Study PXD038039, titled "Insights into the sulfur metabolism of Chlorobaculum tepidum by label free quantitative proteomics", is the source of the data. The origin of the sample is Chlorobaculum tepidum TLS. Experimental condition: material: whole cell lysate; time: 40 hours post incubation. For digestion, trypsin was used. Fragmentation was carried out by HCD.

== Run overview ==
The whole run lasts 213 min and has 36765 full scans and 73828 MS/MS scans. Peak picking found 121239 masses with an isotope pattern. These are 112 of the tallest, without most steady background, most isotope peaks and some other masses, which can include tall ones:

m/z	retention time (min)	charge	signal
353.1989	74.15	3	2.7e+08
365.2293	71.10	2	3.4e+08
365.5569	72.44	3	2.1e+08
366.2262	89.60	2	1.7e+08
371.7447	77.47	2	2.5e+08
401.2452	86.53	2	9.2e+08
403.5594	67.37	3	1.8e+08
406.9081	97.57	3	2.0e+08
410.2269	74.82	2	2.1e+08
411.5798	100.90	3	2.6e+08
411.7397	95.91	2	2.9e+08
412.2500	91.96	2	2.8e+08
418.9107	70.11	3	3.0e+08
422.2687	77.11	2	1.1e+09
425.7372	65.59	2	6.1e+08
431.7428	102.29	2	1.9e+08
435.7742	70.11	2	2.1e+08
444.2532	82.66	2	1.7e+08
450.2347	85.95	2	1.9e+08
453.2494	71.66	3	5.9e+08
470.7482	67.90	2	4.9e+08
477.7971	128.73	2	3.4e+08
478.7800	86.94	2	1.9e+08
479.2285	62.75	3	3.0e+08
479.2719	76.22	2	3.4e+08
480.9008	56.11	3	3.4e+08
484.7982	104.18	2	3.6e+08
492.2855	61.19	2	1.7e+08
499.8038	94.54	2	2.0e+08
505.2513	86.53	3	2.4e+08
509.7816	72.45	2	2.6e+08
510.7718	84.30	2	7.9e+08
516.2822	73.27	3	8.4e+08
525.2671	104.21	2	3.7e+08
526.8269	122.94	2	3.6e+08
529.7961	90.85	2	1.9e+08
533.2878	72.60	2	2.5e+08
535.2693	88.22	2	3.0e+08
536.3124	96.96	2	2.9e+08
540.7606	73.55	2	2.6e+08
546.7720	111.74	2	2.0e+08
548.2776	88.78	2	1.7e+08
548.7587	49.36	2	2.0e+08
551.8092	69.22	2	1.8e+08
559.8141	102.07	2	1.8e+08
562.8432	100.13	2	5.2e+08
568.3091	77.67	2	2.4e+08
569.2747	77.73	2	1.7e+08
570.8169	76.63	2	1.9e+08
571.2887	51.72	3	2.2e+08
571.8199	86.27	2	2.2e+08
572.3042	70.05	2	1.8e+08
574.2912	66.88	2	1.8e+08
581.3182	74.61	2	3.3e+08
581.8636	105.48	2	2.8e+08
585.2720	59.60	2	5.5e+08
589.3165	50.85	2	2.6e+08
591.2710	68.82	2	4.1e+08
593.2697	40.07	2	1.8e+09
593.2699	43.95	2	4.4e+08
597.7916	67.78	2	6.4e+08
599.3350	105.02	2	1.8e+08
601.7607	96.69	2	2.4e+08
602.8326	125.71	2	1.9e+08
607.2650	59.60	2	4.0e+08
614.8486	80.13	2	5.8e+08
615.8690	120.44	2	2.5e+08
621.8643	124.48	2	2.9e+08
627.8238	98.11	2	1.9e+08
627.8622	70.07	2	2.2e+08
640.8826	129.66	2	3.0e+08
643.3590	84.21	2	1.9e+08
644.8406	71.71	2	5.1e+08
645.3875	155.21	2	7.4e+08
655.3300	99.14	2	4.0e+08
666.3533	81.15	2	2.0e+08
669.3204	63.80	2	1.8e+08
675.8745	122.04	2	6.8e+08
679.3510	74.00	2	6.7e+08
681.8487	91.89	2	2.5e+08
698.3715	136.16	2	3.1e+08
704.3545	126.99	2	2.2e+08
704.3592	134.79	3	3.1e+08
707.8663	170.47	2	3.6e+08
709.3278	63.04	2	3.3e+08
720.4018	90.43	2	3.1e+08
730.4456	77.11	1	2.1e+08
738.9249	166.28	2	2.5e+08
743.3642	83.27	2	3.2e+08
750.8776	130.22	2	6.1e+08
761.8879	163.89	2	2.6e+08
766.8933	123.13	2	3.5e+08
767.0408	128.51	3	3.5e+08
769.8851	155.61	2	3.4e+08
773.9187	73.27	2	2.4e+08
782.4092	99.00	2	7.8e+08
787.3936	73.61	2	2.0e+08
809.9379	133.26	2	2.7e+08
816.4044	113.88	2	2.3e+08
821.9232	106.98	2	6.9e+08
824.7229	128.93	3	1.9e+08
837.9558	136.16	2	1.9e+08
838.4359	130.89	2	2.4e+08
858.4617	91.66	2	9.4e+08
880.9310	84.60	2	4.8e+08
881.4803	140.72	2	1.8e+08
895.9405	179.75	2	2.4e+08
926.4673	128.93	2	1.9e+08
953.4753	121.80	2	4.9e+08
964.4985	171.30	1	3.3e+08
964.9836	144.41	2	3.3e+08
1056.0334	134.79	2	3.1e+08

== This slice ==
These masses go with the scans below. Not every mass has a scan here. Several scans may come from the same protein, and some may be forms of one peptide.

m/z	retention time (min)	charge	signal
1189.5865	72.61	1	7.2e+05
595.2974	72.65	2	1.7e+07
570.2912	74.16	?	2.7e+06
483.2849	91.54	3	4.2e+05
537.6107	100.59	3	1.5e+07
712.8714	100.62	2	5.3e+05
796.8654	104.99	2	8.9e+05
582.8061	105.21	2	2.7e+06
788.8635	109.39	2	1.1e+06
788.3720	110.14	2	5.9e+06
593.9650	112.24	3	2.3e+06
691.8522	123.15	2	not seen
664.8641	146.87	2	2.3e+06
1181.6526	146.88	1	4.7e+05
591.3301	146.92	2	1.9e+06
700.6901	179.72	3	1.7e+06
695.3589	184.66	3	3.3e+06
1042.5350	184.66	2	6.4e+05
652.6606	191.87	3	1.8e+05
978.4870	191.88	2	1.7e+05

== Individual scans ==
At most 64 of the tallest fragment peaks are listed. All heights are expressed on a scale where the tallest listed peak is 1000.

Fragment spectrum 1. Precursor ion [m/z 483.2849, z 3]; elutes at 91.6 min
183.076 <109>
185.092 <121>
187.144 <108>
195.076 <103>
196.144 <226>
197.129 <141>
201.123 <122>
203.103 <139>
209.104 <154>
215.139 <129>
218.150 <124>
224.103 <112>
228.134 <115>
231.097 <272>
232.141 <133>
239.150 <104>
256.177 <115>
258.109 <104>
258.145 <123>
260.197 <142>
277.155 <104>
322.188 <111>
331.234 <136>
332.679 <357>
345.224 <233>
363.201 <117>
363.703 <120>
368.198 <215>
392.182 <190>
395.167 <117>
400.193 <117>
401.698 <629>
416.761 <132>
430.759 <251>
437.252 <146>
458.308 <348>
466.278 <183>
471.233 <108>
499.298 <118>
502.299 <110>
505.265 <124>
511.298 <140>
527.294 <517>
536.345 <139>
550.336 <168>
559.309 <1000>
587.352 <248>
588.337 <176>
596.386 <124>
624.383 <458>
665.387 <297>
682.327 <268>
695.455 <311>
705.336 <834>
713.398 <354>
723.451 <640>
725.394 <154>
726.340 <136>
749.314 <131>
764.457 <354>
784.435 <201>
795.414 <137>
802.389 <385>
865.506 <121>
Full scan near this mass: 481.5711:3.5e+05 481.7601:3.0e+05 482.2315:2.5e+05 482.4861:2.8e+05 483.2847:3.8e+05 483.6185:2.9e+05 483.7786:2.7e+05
Putative peptide: TGRPVLVHAADLAK
ID confidence: confident, 99%
Next best: none
Labelled peaks: 559.31: b11++, 723.45: b7, 624.38: b6, 695.46: a7, 665.39: y13-NH3++, 430.76: b8++, 466.28: b9++, 588.34: y6, 725.39: y7, 511.30: b5, 331.23: y3, 596.39: a6, 218.15: y2, 201.12: y2-NH3, 395.17: int. HAAD, 363.20: y7++, 258.11: int. AAD
Further peaks fit a co-eluting peptide: M[Oxidation]KQETDLELLGR, 3+, precursor 483.59. Ions: 232.14: y2, 345.22: y3, 458.31: y4, 587.35: y5, 749.31: b6

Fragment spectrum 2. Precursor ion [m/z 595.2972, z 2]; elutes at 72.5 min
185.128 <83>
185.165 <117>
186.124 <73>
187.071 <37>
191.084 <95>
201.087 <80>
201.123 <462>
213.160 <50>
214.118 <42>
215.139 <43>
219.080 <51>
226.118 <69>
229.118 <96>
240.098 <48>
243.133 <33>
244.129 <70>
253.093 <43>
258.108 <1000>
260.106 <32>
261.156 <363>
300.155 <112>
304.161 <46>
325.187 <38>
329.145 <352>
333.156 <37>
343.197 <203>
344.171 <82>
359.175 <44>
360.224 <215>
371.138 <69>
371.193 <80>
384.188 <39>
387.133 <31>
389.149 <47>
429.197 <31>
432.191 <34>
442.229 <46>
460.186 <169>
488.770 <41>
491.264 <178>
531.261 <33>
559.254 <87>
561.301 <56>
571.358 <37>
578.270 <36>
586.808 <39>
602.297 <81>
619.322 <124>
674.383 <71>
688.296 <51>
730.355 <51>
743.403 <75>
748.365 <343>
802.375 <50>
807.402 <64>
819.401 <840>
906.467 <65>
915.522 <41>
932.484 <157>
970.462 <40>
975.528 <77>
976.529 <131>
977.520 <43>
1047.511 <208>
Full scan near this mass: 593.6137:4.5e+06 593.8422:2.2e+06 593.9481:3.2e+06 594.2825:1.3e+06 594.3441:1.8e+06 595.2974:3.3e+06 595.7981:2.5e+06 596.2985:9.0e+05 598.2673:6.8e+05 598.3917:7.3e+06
Putative peptide: AADIAEQMVNK
ID confidence: confident, 99%
Next best: none
Labelled peaks: 258.11: b3, 819.40: y7, 201.12: int. DI-CO, 261.16: y2, 329.15: int. AEQ, 748.37: y6, 360.22: y3, 1047.51: y9, 343.20: y3-NH3, 491.26: y4, 460.19: int. AEQM, 932.48: y8, 619.32: y5, 300.16: int. ADI, 229.12: int. DI, 185.13: int. IA, 602.30: y5-NH3, 201.09: int. AE, 371.19: b4, 186.12: int. VN-CO, 244.13: y2-NH3, 371.14: int. EQM-H2O, 730.36: y6-H2O, 802.38: y7-NH3, 240.10: b3-H2O, 389.15: int. EQM, 442.23: b5, 359.18: int. QMV, 214.12: int. VN, 187.07: int. AD, 260.11: int. QM, 429.20: int. DIAE

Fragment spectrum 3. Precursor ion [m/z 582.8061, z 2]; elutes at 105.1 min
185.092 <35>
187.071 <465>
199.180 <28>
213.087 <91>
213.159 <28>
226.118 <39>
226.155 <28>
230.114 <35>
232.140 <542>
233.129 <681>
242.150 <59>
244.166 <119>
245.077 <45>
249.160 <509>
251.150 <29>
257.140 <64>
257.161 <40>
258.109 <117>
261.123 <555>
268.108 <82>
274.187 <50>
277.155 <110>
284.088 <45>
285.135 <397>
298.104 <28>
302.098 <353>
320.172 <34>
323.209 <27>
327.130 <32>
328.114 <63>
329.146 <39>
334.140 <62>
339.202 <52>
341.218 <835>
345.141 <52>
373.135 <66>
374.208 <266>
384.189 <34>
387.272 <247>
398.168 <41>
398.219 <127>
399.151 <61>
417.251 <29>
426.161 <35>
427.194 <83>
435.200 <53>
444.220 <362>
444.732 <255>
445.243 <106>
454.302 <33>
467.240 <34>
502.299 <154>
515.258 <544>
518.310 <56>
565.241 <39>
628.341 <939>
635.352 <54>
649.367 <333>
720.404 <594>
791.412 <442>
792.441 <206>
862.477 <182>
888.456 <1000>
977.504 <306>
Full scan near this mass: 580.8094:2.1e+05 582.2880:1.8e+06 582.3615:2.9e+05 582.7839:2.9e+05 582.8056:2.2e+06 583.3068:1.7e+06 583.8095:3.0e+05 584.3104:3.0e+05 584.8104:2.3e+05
Putative peptide: YLPYLAPDGR
ID confidence: confident, 99%
Next best: none
Labelled peaks: 888.46: y8, 628.34: y6, 233.13: int. PY-CO, 261.12: int. PY, 515.26: y5, 232.14: y2, 249.16: a2, 791.41: y7, 444.22: y4, 374.21: b3, 444.73: y8++, 277.16: b2, 445.24: int. PYLA, 213.09: int. PD, 427.19: y4-NH3, 185.09: int. PD-CO
Further peaks fit a co-eluting peptide: GEDAAAFDLVR, 2+, precursor 582.29. Ions: 187.07: b2, 274.19: y2, 302.10: b3, 373.14: b4, 387.27: y3, 502.30: y4, 649.37: y5, 720.40: y6, 862.48: y8, 977.50: y9

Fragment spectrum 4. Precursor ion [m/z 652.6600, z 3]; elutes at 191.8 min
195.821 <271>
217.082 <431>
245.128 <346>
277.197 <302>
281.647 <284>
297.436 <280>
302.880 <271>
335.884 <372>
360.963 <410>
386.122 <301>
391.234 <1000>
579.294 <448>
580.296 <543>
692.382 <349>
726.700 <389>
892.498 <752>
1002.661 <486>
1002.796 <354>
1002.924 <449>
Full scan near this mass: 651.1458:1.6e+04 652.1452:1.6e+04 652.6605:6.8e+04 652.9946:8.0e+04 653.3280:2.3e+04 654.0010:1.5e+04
Putative peptide: TDEEAYELLSLLGMPFK
ID confidence: fairly confident, 90%
Next best: none
Labelled peaks: 391.23: y3, 892.50: y8, 579.29: y5, 217.08: b2, 692.38: y6

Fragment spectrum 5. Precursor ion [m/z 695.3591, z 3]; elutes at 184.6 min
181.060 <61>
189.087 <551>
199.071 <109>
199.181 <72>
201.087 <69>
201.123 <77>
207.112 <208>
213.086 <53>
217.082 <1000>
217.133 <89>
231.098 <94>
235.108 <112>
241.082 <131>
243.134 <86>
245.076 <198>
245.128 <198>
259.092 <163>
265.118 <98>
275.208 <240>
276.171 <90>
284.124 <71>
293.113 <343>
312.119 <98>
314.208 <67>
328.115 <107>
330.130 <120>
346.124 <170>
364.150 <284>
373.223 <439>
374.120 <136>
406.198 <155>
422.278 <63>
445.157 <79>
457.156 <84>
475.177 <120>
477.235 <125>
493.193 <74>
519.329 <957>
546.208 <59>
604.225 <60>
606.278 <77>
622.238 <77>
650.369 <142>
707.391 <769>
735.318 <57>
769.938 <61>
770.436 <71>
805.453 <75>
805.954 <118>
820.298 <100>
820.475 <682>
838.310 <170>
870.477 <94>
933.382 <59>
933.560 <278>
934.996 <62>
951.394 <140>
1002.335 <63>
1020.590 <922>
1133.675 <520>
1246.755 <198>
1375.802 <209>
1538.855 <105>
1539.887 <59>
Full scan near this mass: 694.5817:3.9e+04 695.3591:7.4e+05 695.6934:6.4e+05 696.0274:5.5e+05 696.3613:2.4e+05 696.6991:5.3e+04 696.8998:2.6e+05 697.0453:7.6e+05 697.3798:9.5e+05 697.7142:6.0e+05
Against scan 4, the neutral mass is about 128.10 Da heavier. Recurring here: scan 4's b2. Moved by the same mass: that scan's y3 to 519.33 (y4 here), y5 to 707.39 (y6 here), y6 to 820.48 (y7 here), y8 to 1020.59 (y9 here).
Putative peptide: TDEEAYELLSLLGMPFKK
ID confidence: confident, 99%
Next best: none
Labelled peaks: 217.08: b2, 519.33: y4, 1020.59: y9, 707.39: y6, 820.48: y7, 189.09: a2, 1133.68: y10, 373.22: int. PFK, 293.11: int. YE, 364.15: int. EAY, 933.56: y8, 275.21: y2, 1375.80: y12, 207.11: int. AY-CO, 245.08: int. DE, 1246.76: y11, 245.13: int. PF, 838.31: b7, 346.12: b3, 259.09: int. EE, 406.20: int. YEL, 650.37: y5, 951.39: b8, 374.12: int. DEE, 241.08: int. EE-H2O, 477.24: int. AYEL, 330.13: int. EEA, 805.95: y14++ iso1, 235.11: int. AY, 199.07: b2-H2O, 328.12: b3-H2O, 1538.86: y13, 820.30: b7-H2O, 265.12: int. YE-CO, 312.12: int. EEA-H2O, 231.10: int. EE-CO, 276.17: int. FK, 217.13: int. PF-CO, 243.13: int. EL, 457.16: b4-H2O, 445.16: int. DEEA, 201.12: int. LS, 805.45: y14++, 493.19: int. EEAY, 770.44: y13++ iso1, 201.09: int. EA, 314.21: int. LLS, 422.28: y3, 769.94: y13++, 933.38: b8-H2O, 546.21: b5

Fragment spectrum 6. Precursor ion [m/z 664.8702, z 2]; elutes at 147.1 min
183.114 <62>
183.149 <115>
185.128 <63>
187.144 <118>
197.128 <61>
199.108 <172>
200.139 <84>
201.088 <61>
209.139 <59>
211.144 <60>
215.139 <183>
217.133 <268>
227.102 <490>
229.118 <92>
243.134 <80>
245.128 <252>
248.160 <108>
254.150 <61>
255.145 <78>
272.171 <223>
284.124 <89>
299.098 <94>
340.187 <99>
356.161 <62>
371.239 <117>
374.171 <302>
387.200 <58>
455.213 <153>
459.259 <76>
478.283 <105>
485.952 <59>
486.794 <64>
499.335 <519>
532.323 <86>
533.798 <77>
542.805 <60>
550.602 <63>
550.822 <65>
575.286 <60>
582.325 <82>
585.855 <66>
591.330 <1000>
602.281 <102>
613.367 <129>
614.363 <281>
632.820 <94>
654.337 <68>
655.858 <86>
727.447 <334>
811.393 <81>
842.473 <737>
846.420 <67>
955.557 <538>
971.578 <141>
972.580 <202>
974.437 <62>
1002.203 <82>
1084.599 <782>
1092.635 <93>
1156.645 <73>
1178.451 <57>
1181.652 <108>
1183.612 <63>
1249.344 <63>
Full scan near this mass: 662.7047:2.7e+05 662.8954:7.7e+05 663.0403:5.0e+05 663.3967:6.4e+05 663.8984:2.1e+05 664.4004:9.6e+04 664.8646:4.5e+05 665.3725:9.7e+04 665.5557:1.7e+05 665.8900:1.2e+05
Putative peptide: FPEIDIDKVPR
ID confidence: fairly confident, 90%
Next best: none
Labelled peaks: 591.33: y10++, 1084.60: y9, 842.47: y7, 955.56: y8, 499.34: y4, 227.10: int. PE, 727.45: y6, 374.17: b3, 614.36: y5, 217.13: a2, 245.13: b2, 272.17: y2, 215.14: int. EI-CO, 199.11: int. PE-CO, 455.21: int. PEID, 371.24: y3, 1181.65: y10, 478.28: y8++, 602.28: b5, 340.19: int. PEI, 229.12: int. ID, 655.86: p-H2O++, 582.33: y10-H2O++, 243.13: int. EI, 255.15: y2-NH3, 533.80: y9-H2O++, 356.16: b3-H2O, 197.13: int. VP, 542.81: y9++

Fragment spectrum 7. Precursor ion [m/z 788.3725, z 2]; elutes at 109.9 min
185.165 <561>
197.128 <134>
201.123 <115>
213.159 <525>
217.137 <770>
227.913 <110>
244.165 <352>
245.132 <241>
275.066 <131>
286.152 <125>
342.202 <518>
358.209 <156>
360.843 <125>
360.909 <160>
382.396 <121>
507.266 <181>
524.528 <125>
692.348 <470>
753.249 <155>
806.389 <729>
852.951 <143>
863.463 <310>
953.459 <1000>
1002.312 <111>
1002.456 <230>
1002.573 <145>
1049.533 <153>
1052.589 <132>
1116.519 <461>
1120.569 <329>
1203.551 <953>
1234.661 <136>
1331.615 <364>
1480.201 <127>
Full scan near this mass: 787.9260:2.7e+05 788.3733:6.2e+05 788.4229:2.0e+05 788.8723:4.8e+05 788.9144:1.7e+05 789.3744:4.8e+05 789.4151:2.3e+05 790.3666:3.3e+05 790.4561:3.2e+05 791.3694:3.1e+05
Putative peptide: MLQSYFNGQGFQR
ID confidence: confident, 99%
Next best: none
Labelled peaks: 953.46: y8, 1203.55: y10, 217.14: a2, 806.39: y7, 692.35: y6, 1116.52: y9, 1331.62: y11, 245.13: b2, 507.27: y4, 286.15: y2-NH3
Further peaks fit a co-eluting peptide: IVEIADAGTLYANPK, 2+, precursor 787.93. Ions: 213.16: b2, 244.17: y2, 342.20: b3, 358.21: y3, 863.46: y8, 1120.57: y11

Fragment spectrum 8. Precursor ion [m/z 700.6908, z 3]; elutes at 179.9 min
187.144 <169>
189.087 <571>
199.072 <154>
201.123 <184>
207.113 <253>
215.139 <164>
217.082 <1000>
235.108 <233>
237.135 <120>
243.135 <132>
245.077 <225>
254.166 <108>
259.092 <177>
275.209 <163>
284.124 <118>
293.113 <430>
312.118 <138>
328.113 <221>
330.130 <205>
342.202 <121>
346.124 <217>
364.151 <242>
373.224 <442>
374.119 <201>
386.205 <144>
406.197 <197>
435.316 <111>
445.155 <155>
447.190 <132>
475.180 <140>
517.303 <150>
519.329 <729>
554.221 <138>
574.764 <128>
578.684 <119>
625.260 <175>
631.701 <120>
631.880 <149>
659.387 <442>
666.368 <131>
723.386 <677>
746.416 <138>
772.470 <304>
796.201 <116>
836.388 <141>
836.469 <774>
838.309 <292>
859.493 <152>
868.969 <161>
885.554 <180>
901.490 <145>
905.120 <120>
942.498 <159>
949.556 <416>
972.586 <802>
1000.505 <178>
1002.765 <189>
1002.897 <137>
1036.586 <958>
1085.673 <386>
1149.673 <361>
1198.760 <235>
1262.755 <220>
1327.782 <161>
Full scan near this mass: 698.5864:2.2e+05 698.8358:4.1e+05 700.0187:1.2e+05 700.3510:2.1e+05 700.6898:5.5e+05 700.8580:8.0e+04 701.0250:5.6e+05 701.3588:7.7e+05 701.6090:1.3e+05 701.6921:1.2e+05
Compared with scan 5, this peptide measures about 16.00 Da heavier. Shared peaks include that scan's b2, b3, b7, y2 and y4. Shifted by that mass: scan 5's y5 to 666.37, y6 to 723.39, y7 to 836.47, y8 to 949.56, y9 to 1036.59.
Putative peptide: TDEEAYELLSLLGM[Oxidation]PFKK
ID confidence: confident, 99%
Next best: none
Labelled peaks: 217.08: b2, 1036.59: y9, 972.59: y9-CH4SO, 836.47: y7, 519.33: y4, 723.39: y6, 189.09: a2, 659.39: y6-CH4SO, 373.22: int. PFK, 293.11: int. YE, 949.56: y8, 1085.67: y10-CH4SO, 1149.67: y10, 772.47: y7-CH4SO, 838.31: b7, 207.11: int. AY-CO, 364.15: int. EAY, 1198.76: y11-CH4SO, 235.11: int. AY, 245.08: int. DE, 328.11: b3-H2O, 1262.76: y11, 346.12: b3, 330.13: int. EEA, 374.12: int. DEE, 406.20: int. YEL, 201.12: int. LS, 885.55: y8-CH4SO, 259.09: int. EE, 215.14: int. EL-CO, 275.21: y2, 868.97: y15-H2O++, 942.50: y16++, 445.16: int. DEEA, 199.07: b2-H2O, 631.88: y11++, 312.12: int. EEA-H2O, 243.14: int. EL, 666.37: y5

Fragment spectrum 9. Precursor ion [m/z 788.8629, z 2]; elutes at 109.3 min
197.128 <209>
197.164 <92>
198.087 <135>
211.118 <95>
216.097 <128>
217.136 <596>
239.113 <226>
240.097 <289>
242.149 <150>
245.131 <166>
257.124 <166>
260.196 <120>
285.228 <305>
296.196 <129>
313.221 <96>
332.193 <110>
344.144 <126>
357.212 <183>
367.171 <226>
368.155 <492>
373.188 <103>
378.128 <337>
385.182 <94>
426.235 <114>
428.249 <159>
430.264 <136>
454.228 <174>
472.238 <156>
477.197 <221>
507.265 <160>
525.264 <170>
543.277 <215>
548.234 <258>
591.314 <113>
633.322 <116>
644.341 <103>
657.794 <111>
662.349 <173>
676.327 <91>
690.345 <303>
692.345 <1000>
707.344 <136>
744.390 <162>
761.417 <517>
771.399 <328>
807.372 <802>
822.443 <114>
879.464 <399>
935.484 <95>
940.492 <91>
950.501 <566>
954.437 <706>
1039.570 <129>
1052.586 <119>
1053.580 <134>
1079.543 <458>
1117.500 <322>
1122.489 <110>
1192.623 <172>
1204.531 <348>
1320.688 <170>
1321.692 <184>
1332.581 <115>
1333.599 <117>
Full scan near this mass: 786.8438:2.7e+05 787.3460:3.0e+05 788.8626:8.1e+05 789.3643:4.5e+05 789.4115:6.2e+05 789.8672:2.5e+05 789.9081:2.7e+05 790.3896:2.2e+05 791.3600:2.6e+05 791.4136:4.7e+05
Against scan 7, the neutral mass is about 0.98 Da heavier. The peaks in common include that scan's b2, y4 and y6. Shifted by that mass: that scan's y7 to 807.37, y8 to 954.44, y9 to 1117.50, y10 to 1204.53, y11 to 1332.58.
Putative peptide: MLQSYFN[Deamidated]GQGFQR
ID confidence: confident, 99%
Next best: none
Labelled peaks: 692.35: y6, 807.37: y7, 954.44: y8, 217.14: a2, 1204.53: y10, 1117.50: y9, 245.13: b2, 507.27: y4, 1332.58: y11, 657.79: y11-H2O++, 373.19: b3

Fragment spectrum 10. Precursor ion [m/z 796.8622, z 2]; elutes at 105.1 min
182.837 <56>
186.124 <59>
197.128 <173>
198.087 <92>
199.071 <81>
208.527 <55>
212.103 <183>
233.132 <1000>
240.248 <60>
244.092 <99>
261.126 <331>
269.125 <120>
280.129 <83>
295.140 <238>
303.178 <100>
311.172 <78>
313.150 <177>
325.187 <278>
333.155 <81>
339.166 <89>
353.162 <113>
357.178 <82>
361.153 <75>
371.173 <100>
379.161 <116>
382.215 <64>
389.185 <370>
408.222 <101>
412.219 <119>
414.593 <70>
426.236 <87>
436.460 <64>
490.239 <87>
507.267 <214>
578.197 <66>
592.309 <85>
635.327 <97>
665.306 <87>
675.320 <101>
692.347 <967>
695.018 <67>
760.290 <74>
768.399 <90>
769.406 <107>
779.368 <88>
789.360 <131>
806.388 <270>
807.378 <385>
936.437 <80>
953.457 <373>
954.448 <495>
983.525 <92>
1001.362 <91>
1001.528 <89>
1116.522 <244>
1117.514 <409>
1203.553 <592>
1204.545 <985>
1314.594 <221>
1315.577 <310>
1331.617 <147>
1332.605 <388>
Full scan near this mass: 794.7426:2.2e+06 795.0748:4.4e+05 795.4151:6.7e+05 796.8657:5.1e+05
Relative to scan 9, the neutral mass is about 16.00 Da heavier. The peaks in common include scan 9's y4, y6, y7, y8, y9, y10 and y11. Shifted by that mass: scan 9's b2 to 261.13, b3 to 389.19.
Putative peptide: M[Oxidation]LQSYFN[Deamidated]GQGFQR
ID confidence: fairly confident, 85%
Next best: none
Labelled peaks: 233.13: a2, 1204.55: y10, 692.35: y6, 954.45: y8, 1117.51: y9, 1332.61: y11, 807.38: y7, 389.19: b3, 261.13: b2, 1315.58: y11-NH3, 325.19: b3-CH4SO, 1314.59: y11-H2O, 507.27: y4, 197.13: b2-CH4SO, 412.22: b4-CH4SO, 379.16: int. QSY, 675.32: y6-NH3, 303.18: y2, 371.17: b3-H2O, 635.33: y5, 490.24: y4-NH3, 333.16: int. QGF, 361.15: int. QSY-H2O

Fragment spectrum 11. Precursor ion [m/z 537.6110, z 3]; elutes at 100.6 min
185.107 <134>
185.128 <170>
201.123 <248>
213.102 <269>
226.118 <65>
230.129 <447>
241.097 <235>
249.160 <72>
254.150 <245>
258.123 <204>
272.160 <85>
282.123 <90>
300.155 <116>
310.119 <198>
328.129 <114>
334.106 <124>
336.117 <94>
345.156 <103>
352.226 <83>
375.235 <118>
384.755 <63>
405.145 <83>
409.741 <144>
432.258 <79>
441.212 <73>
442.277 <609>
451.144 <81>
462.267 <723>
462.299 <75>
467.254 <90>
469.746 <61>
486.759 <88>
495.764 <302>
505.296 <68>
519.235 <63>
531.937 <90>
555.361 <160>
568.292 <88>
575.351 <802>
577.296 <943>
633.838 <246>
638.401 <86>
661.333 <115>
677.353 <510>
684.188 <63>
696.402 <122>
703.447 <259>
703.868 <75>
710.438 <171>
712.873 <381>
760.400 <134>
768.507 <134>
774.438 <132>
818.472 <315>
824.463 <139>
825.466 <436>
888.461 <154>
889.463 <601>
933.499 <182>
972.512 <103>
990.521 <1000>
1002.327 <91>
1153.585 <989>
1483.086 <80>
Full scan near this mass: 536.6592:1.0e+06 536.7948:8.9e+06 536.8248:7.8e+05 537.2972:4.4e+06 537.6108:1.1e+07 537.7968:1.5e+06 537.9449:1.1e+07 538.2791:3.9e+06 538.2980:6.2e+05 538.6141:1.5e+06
Putative peptide: WASIYGDDKLSTVR
ID confidence: confident, 99%
Next best: none
Labelled peaks: 990.52: y9, 1153.59: y10, 577.30: y10++, 575.35: y5, 462.27: y4, 677.35: y12++, 230.13: a2, 712.87: y13++, 818.47: y7, 495.76: y9++, 703.45: y6, 201.12: int. SI, 633.84: y11++, 254.15: int. ASI-H2O, 258.12: b2, 933.50: y8, 409.74: y7++, 375.24: y3, 972.51: y9-H2O, 345.16: b3, 336.12: int. YGD, 531.94: p-NH3+++, 467.25: y8++, 568.29: y10-H2O++, 486.76: y9-H2O++, 272.16: int. ASI, 352.23: y6++, 451.14: int. YGDD, 703.87: y13-H2O++
Further peaks fit a co-eluting peptide: AIDAM[Oxidation]IPIGR, 2+, precursor 536.79. Ions: 185.13: b2, 300.16: b3, 442.28: y4, 555.36: y5, 888.46: y8

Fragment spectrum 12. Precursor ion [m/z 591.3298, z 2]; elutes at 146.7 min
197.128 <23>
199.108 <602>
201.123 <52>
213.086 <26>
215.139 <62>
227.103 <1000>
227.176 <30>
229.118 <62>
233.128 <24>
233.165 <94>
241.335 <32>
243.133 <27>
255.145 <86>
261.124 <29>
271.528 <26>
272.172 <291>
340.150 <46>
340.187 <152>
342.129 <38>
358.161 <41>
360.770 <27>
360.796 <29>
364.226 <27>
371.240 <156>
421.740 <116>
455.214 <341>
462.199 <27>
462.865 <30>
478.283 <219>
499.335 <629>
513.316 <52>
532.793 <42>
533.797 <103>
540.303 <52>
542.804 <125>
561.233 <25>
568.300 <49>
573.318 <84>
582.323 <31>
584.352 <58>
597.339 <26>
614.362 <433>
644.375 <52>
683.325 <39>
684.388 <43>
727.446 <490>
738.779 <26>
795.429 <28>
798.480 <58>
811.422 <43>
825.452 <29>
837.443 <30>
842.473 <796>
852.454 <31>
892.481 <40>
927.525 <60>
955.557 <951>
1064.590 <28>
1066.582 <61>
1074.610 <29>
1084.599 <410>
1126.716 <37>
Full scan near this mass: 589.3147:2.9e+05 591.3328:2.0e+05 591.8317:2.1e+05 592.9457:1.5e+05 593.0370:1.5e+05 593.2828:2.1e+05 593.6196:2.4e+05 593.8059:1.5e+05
Compared with scan 6, the neutral mass is about 147.08 Da lighter. Recurring here: scan 6's y4, y5, y6, y7, y8, y8++, y9 and y9++.
Putative peptide: PEIDIDKVPR
ID confidence: confident, 99%
Next best: none
Labelled peaks: 227.10: b2, 955.56: y8, 842.47: y7, 499.34: y4, 199.11: a2, 727.45: y6, 614.36: y5, 1084.60: y9, 455.21: b4, 272.17: y2, 478.28: y8++, 371.24: y3, 340.19: b3, 542.80: y9++, 421.74: y7++, 533.80: y9-H2O++, 255.15: y2-NH3, 229.12: int. ID, 215.14: int. EI-CO, 1066.58: y9-H2O, 201.12: int. ID-CO, 540.30: a5, 568.30: b5, 340.15: int. EID-H2O, 811.42: b7, 358.16: int. EID, 892.48: b8-H2O, 683.33: b6, 582.32: p-H2O++, 825.45: y7-NH3, 364.23: y6++, 243.13: int. EI, 597.34: y5-NH3, 197.13: int. VP

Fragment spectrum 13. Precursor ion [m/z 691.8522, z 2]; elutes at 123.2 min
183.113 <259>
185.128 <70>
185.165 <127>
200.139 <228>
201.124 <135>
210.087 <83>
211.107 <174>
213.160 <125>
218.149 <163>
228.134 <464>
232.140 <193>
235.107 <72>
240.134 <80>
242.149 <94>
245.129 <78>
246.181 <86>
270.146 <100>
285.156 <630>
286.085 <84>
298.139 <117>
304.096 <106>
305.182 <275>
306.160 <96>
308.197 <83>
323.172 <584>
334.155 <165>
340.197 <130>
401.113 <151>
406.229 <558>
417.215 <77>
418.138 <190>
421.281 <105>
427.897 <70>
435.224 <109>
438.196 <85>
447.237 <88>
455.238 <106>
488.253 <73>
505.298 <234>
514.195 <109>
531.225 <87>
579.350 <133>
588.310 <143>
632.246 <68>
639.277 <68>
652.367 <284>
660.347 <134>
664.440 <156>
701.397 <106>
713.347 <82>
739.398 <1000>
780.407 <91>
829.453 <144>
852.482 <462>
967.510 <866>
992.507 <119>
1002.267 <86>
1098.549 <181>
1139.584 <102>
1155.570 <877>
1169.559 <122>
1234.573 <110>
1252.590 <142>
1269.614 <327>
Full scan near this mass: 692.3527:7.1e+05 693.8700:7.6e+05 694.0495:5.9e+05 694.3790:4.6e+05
Putative peptide: INGMDISFVTSAK
ID confidence: confident, 99%
Next best: none
Labelled peaks: 739.40: y7, 1155.57: y11, 967.51: y9, 285.16: b3, 406.23: y4, 228.13: b2, 852.48: y8, 1269.61: y12, 652.37: y6, 305.18: y3, 505.30: y5, 200.14: a2, 418.14: int. NGMD, 1098.55: y10, 211.11: b2-NH3, 218.15: y2, 1252.59: y12-NH3, 201.12: y2-NH3, 514.20: b5-NH3, 435.22: int. SFVT, 304.10: int. GMD, 531.23: b5, 235.11: int. SF
Further peaks fit a co-eluting peptide: M[Oxidation]PFYQIVAADGR, 2+, precursor 692.34. Ions: 232.14: y2, 588.31: y6, 701.40: y7, 829.45: y8, 1139.58: y10

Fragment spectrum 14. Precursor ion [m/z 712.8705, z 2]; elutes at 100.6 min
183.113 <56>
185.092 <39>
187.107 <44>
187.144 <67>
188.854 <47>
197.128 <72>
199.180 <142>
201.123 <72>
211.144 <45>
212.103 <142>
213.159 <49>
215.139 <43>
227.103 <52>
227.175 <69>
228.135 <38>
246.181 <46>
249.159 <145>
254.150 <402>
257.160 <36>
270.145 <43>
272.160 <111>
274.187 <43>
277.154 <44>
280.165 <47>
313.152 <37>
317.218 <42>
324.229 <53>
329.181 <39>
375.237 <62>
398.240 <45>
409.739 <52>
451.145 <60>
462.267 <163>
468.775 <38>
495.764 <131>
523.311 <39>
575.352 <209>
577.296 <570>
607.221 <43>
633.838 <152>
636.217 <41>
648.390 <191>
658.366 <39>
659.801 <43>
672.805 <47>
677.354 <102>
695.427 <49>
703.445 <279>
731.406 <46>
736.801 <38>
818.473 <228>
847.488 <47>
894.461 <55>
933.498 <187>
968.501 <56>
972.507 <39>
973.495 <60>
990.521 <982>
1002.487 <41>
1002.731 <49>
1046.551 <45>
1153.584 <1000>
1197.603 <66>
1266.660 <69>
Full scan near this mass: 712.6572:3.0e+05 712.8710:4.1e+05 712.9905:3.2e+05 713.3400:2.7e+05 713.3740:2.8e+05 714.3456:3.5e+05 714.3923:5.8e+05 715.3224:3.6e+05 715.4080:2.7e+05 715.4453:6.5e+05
Relative to scan 11, the neutral mass is about 186.08 Da lighter. The two peak together, so the shorter may have broken off the longer in the ion source. The peaks in common include scan 11's y7++, y8, y9, y9++, y10, y10++, y11++ and y12++.
Putative peptide: ASIYGDDKLSTVR
ID confidence: confident, 99%
Next best: none
Labelled peaks: 1153.58: y10, 990.52: y9, 577.30: y10++, 254.15: b3-H2O, 703.45: y6, 818.47: y7, 575.35: y5, 933.50: y8, 462.27: y4, 633.84: y11++, 249.16: int. IY-CO, 495.76: y9++, 272.16: b3, 677.35: y12++, 201.12: int. SI, 1266.66: y11, 375.24: y3, 973.50: y9-NH3, 451.15: int. YGDD, 183.11: int. SI-H2O, 409.74: y7++, 277.15: int. IY, 274.19: y2, 972.51: y9-H2O, 257.16: y2-NH3

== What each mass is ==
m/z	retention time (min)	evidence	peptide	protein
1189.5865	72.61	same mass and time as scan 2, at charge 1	AADIAEQMVNK	bchM
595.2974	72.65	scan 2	AADIAEQMVNK	bchM
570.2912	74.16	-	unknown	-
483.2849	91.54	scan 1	TGRPVLVHAADLAK	Ferredoxin oxidoreductase, beta subunit (Q8KG55)
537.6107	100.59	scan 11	WASIYGDDKLSTVR	bchM
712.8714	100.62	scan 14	ASIYGDDKLSTVR	bchM
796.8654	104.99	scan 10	M[Oxidation]LQSYFN[Deamidated]GQGFQR	bchM
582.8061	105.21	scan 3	YLPYLAPDGR	Ferredoxin oxidoreductase, beta subunit (Q8KG55)
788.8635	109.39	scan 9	MLQSYFN[Deamidated]GQGFQR	bchM
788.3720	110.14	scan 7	MLQSYFNGQGFQR	bchM
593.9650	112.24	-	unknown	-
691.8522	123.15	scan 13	INGMDISFVTSAK	rplE
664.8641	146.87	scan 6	FPEIDIDKVPR	rplE
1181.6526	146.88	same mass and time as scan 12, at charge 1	PEIDIDKVPR	rplE
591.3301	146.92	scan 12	PEIDIDKVPR	rplE
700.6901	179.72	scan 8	TDEEAYELLSLLGM[Oxidation]PFKK	rplE
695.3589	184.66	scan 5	TDEEAYELLSLLGMPFKK	rplE
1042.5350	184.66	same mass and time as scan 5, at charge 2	TDEEAYELLSLLGMPFKK	rplE
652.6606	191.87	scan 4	TDEEAYELLSLLGMPFK	rplE
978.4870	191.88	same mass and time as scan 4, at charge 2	TDEEAYELLSLLGMPFK	rplE

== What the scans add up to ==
- Scans 1 and 3: 2 peptides of Ferredoxin oxidoreductase, beta subunit (CT0113, Q8KG55). These scans cover residues 83-92 and 119-132 of its 196 residues.
- Scans 2, 7, 9, 10, 11 and 14: 4 peptides of Magnesium protoporphyrin IX methyltransferase (bchM, Q8KB38). These scans cover residues 14-40 and 92-102 of its 232 residues.
- Scans 4, 5, 6, 8, 12 and 13: 5 peptides of Large ribosomal subunit protein uL5 (rplE, Q8KAI4). These scans cover residues 139-180 of its 183 residues.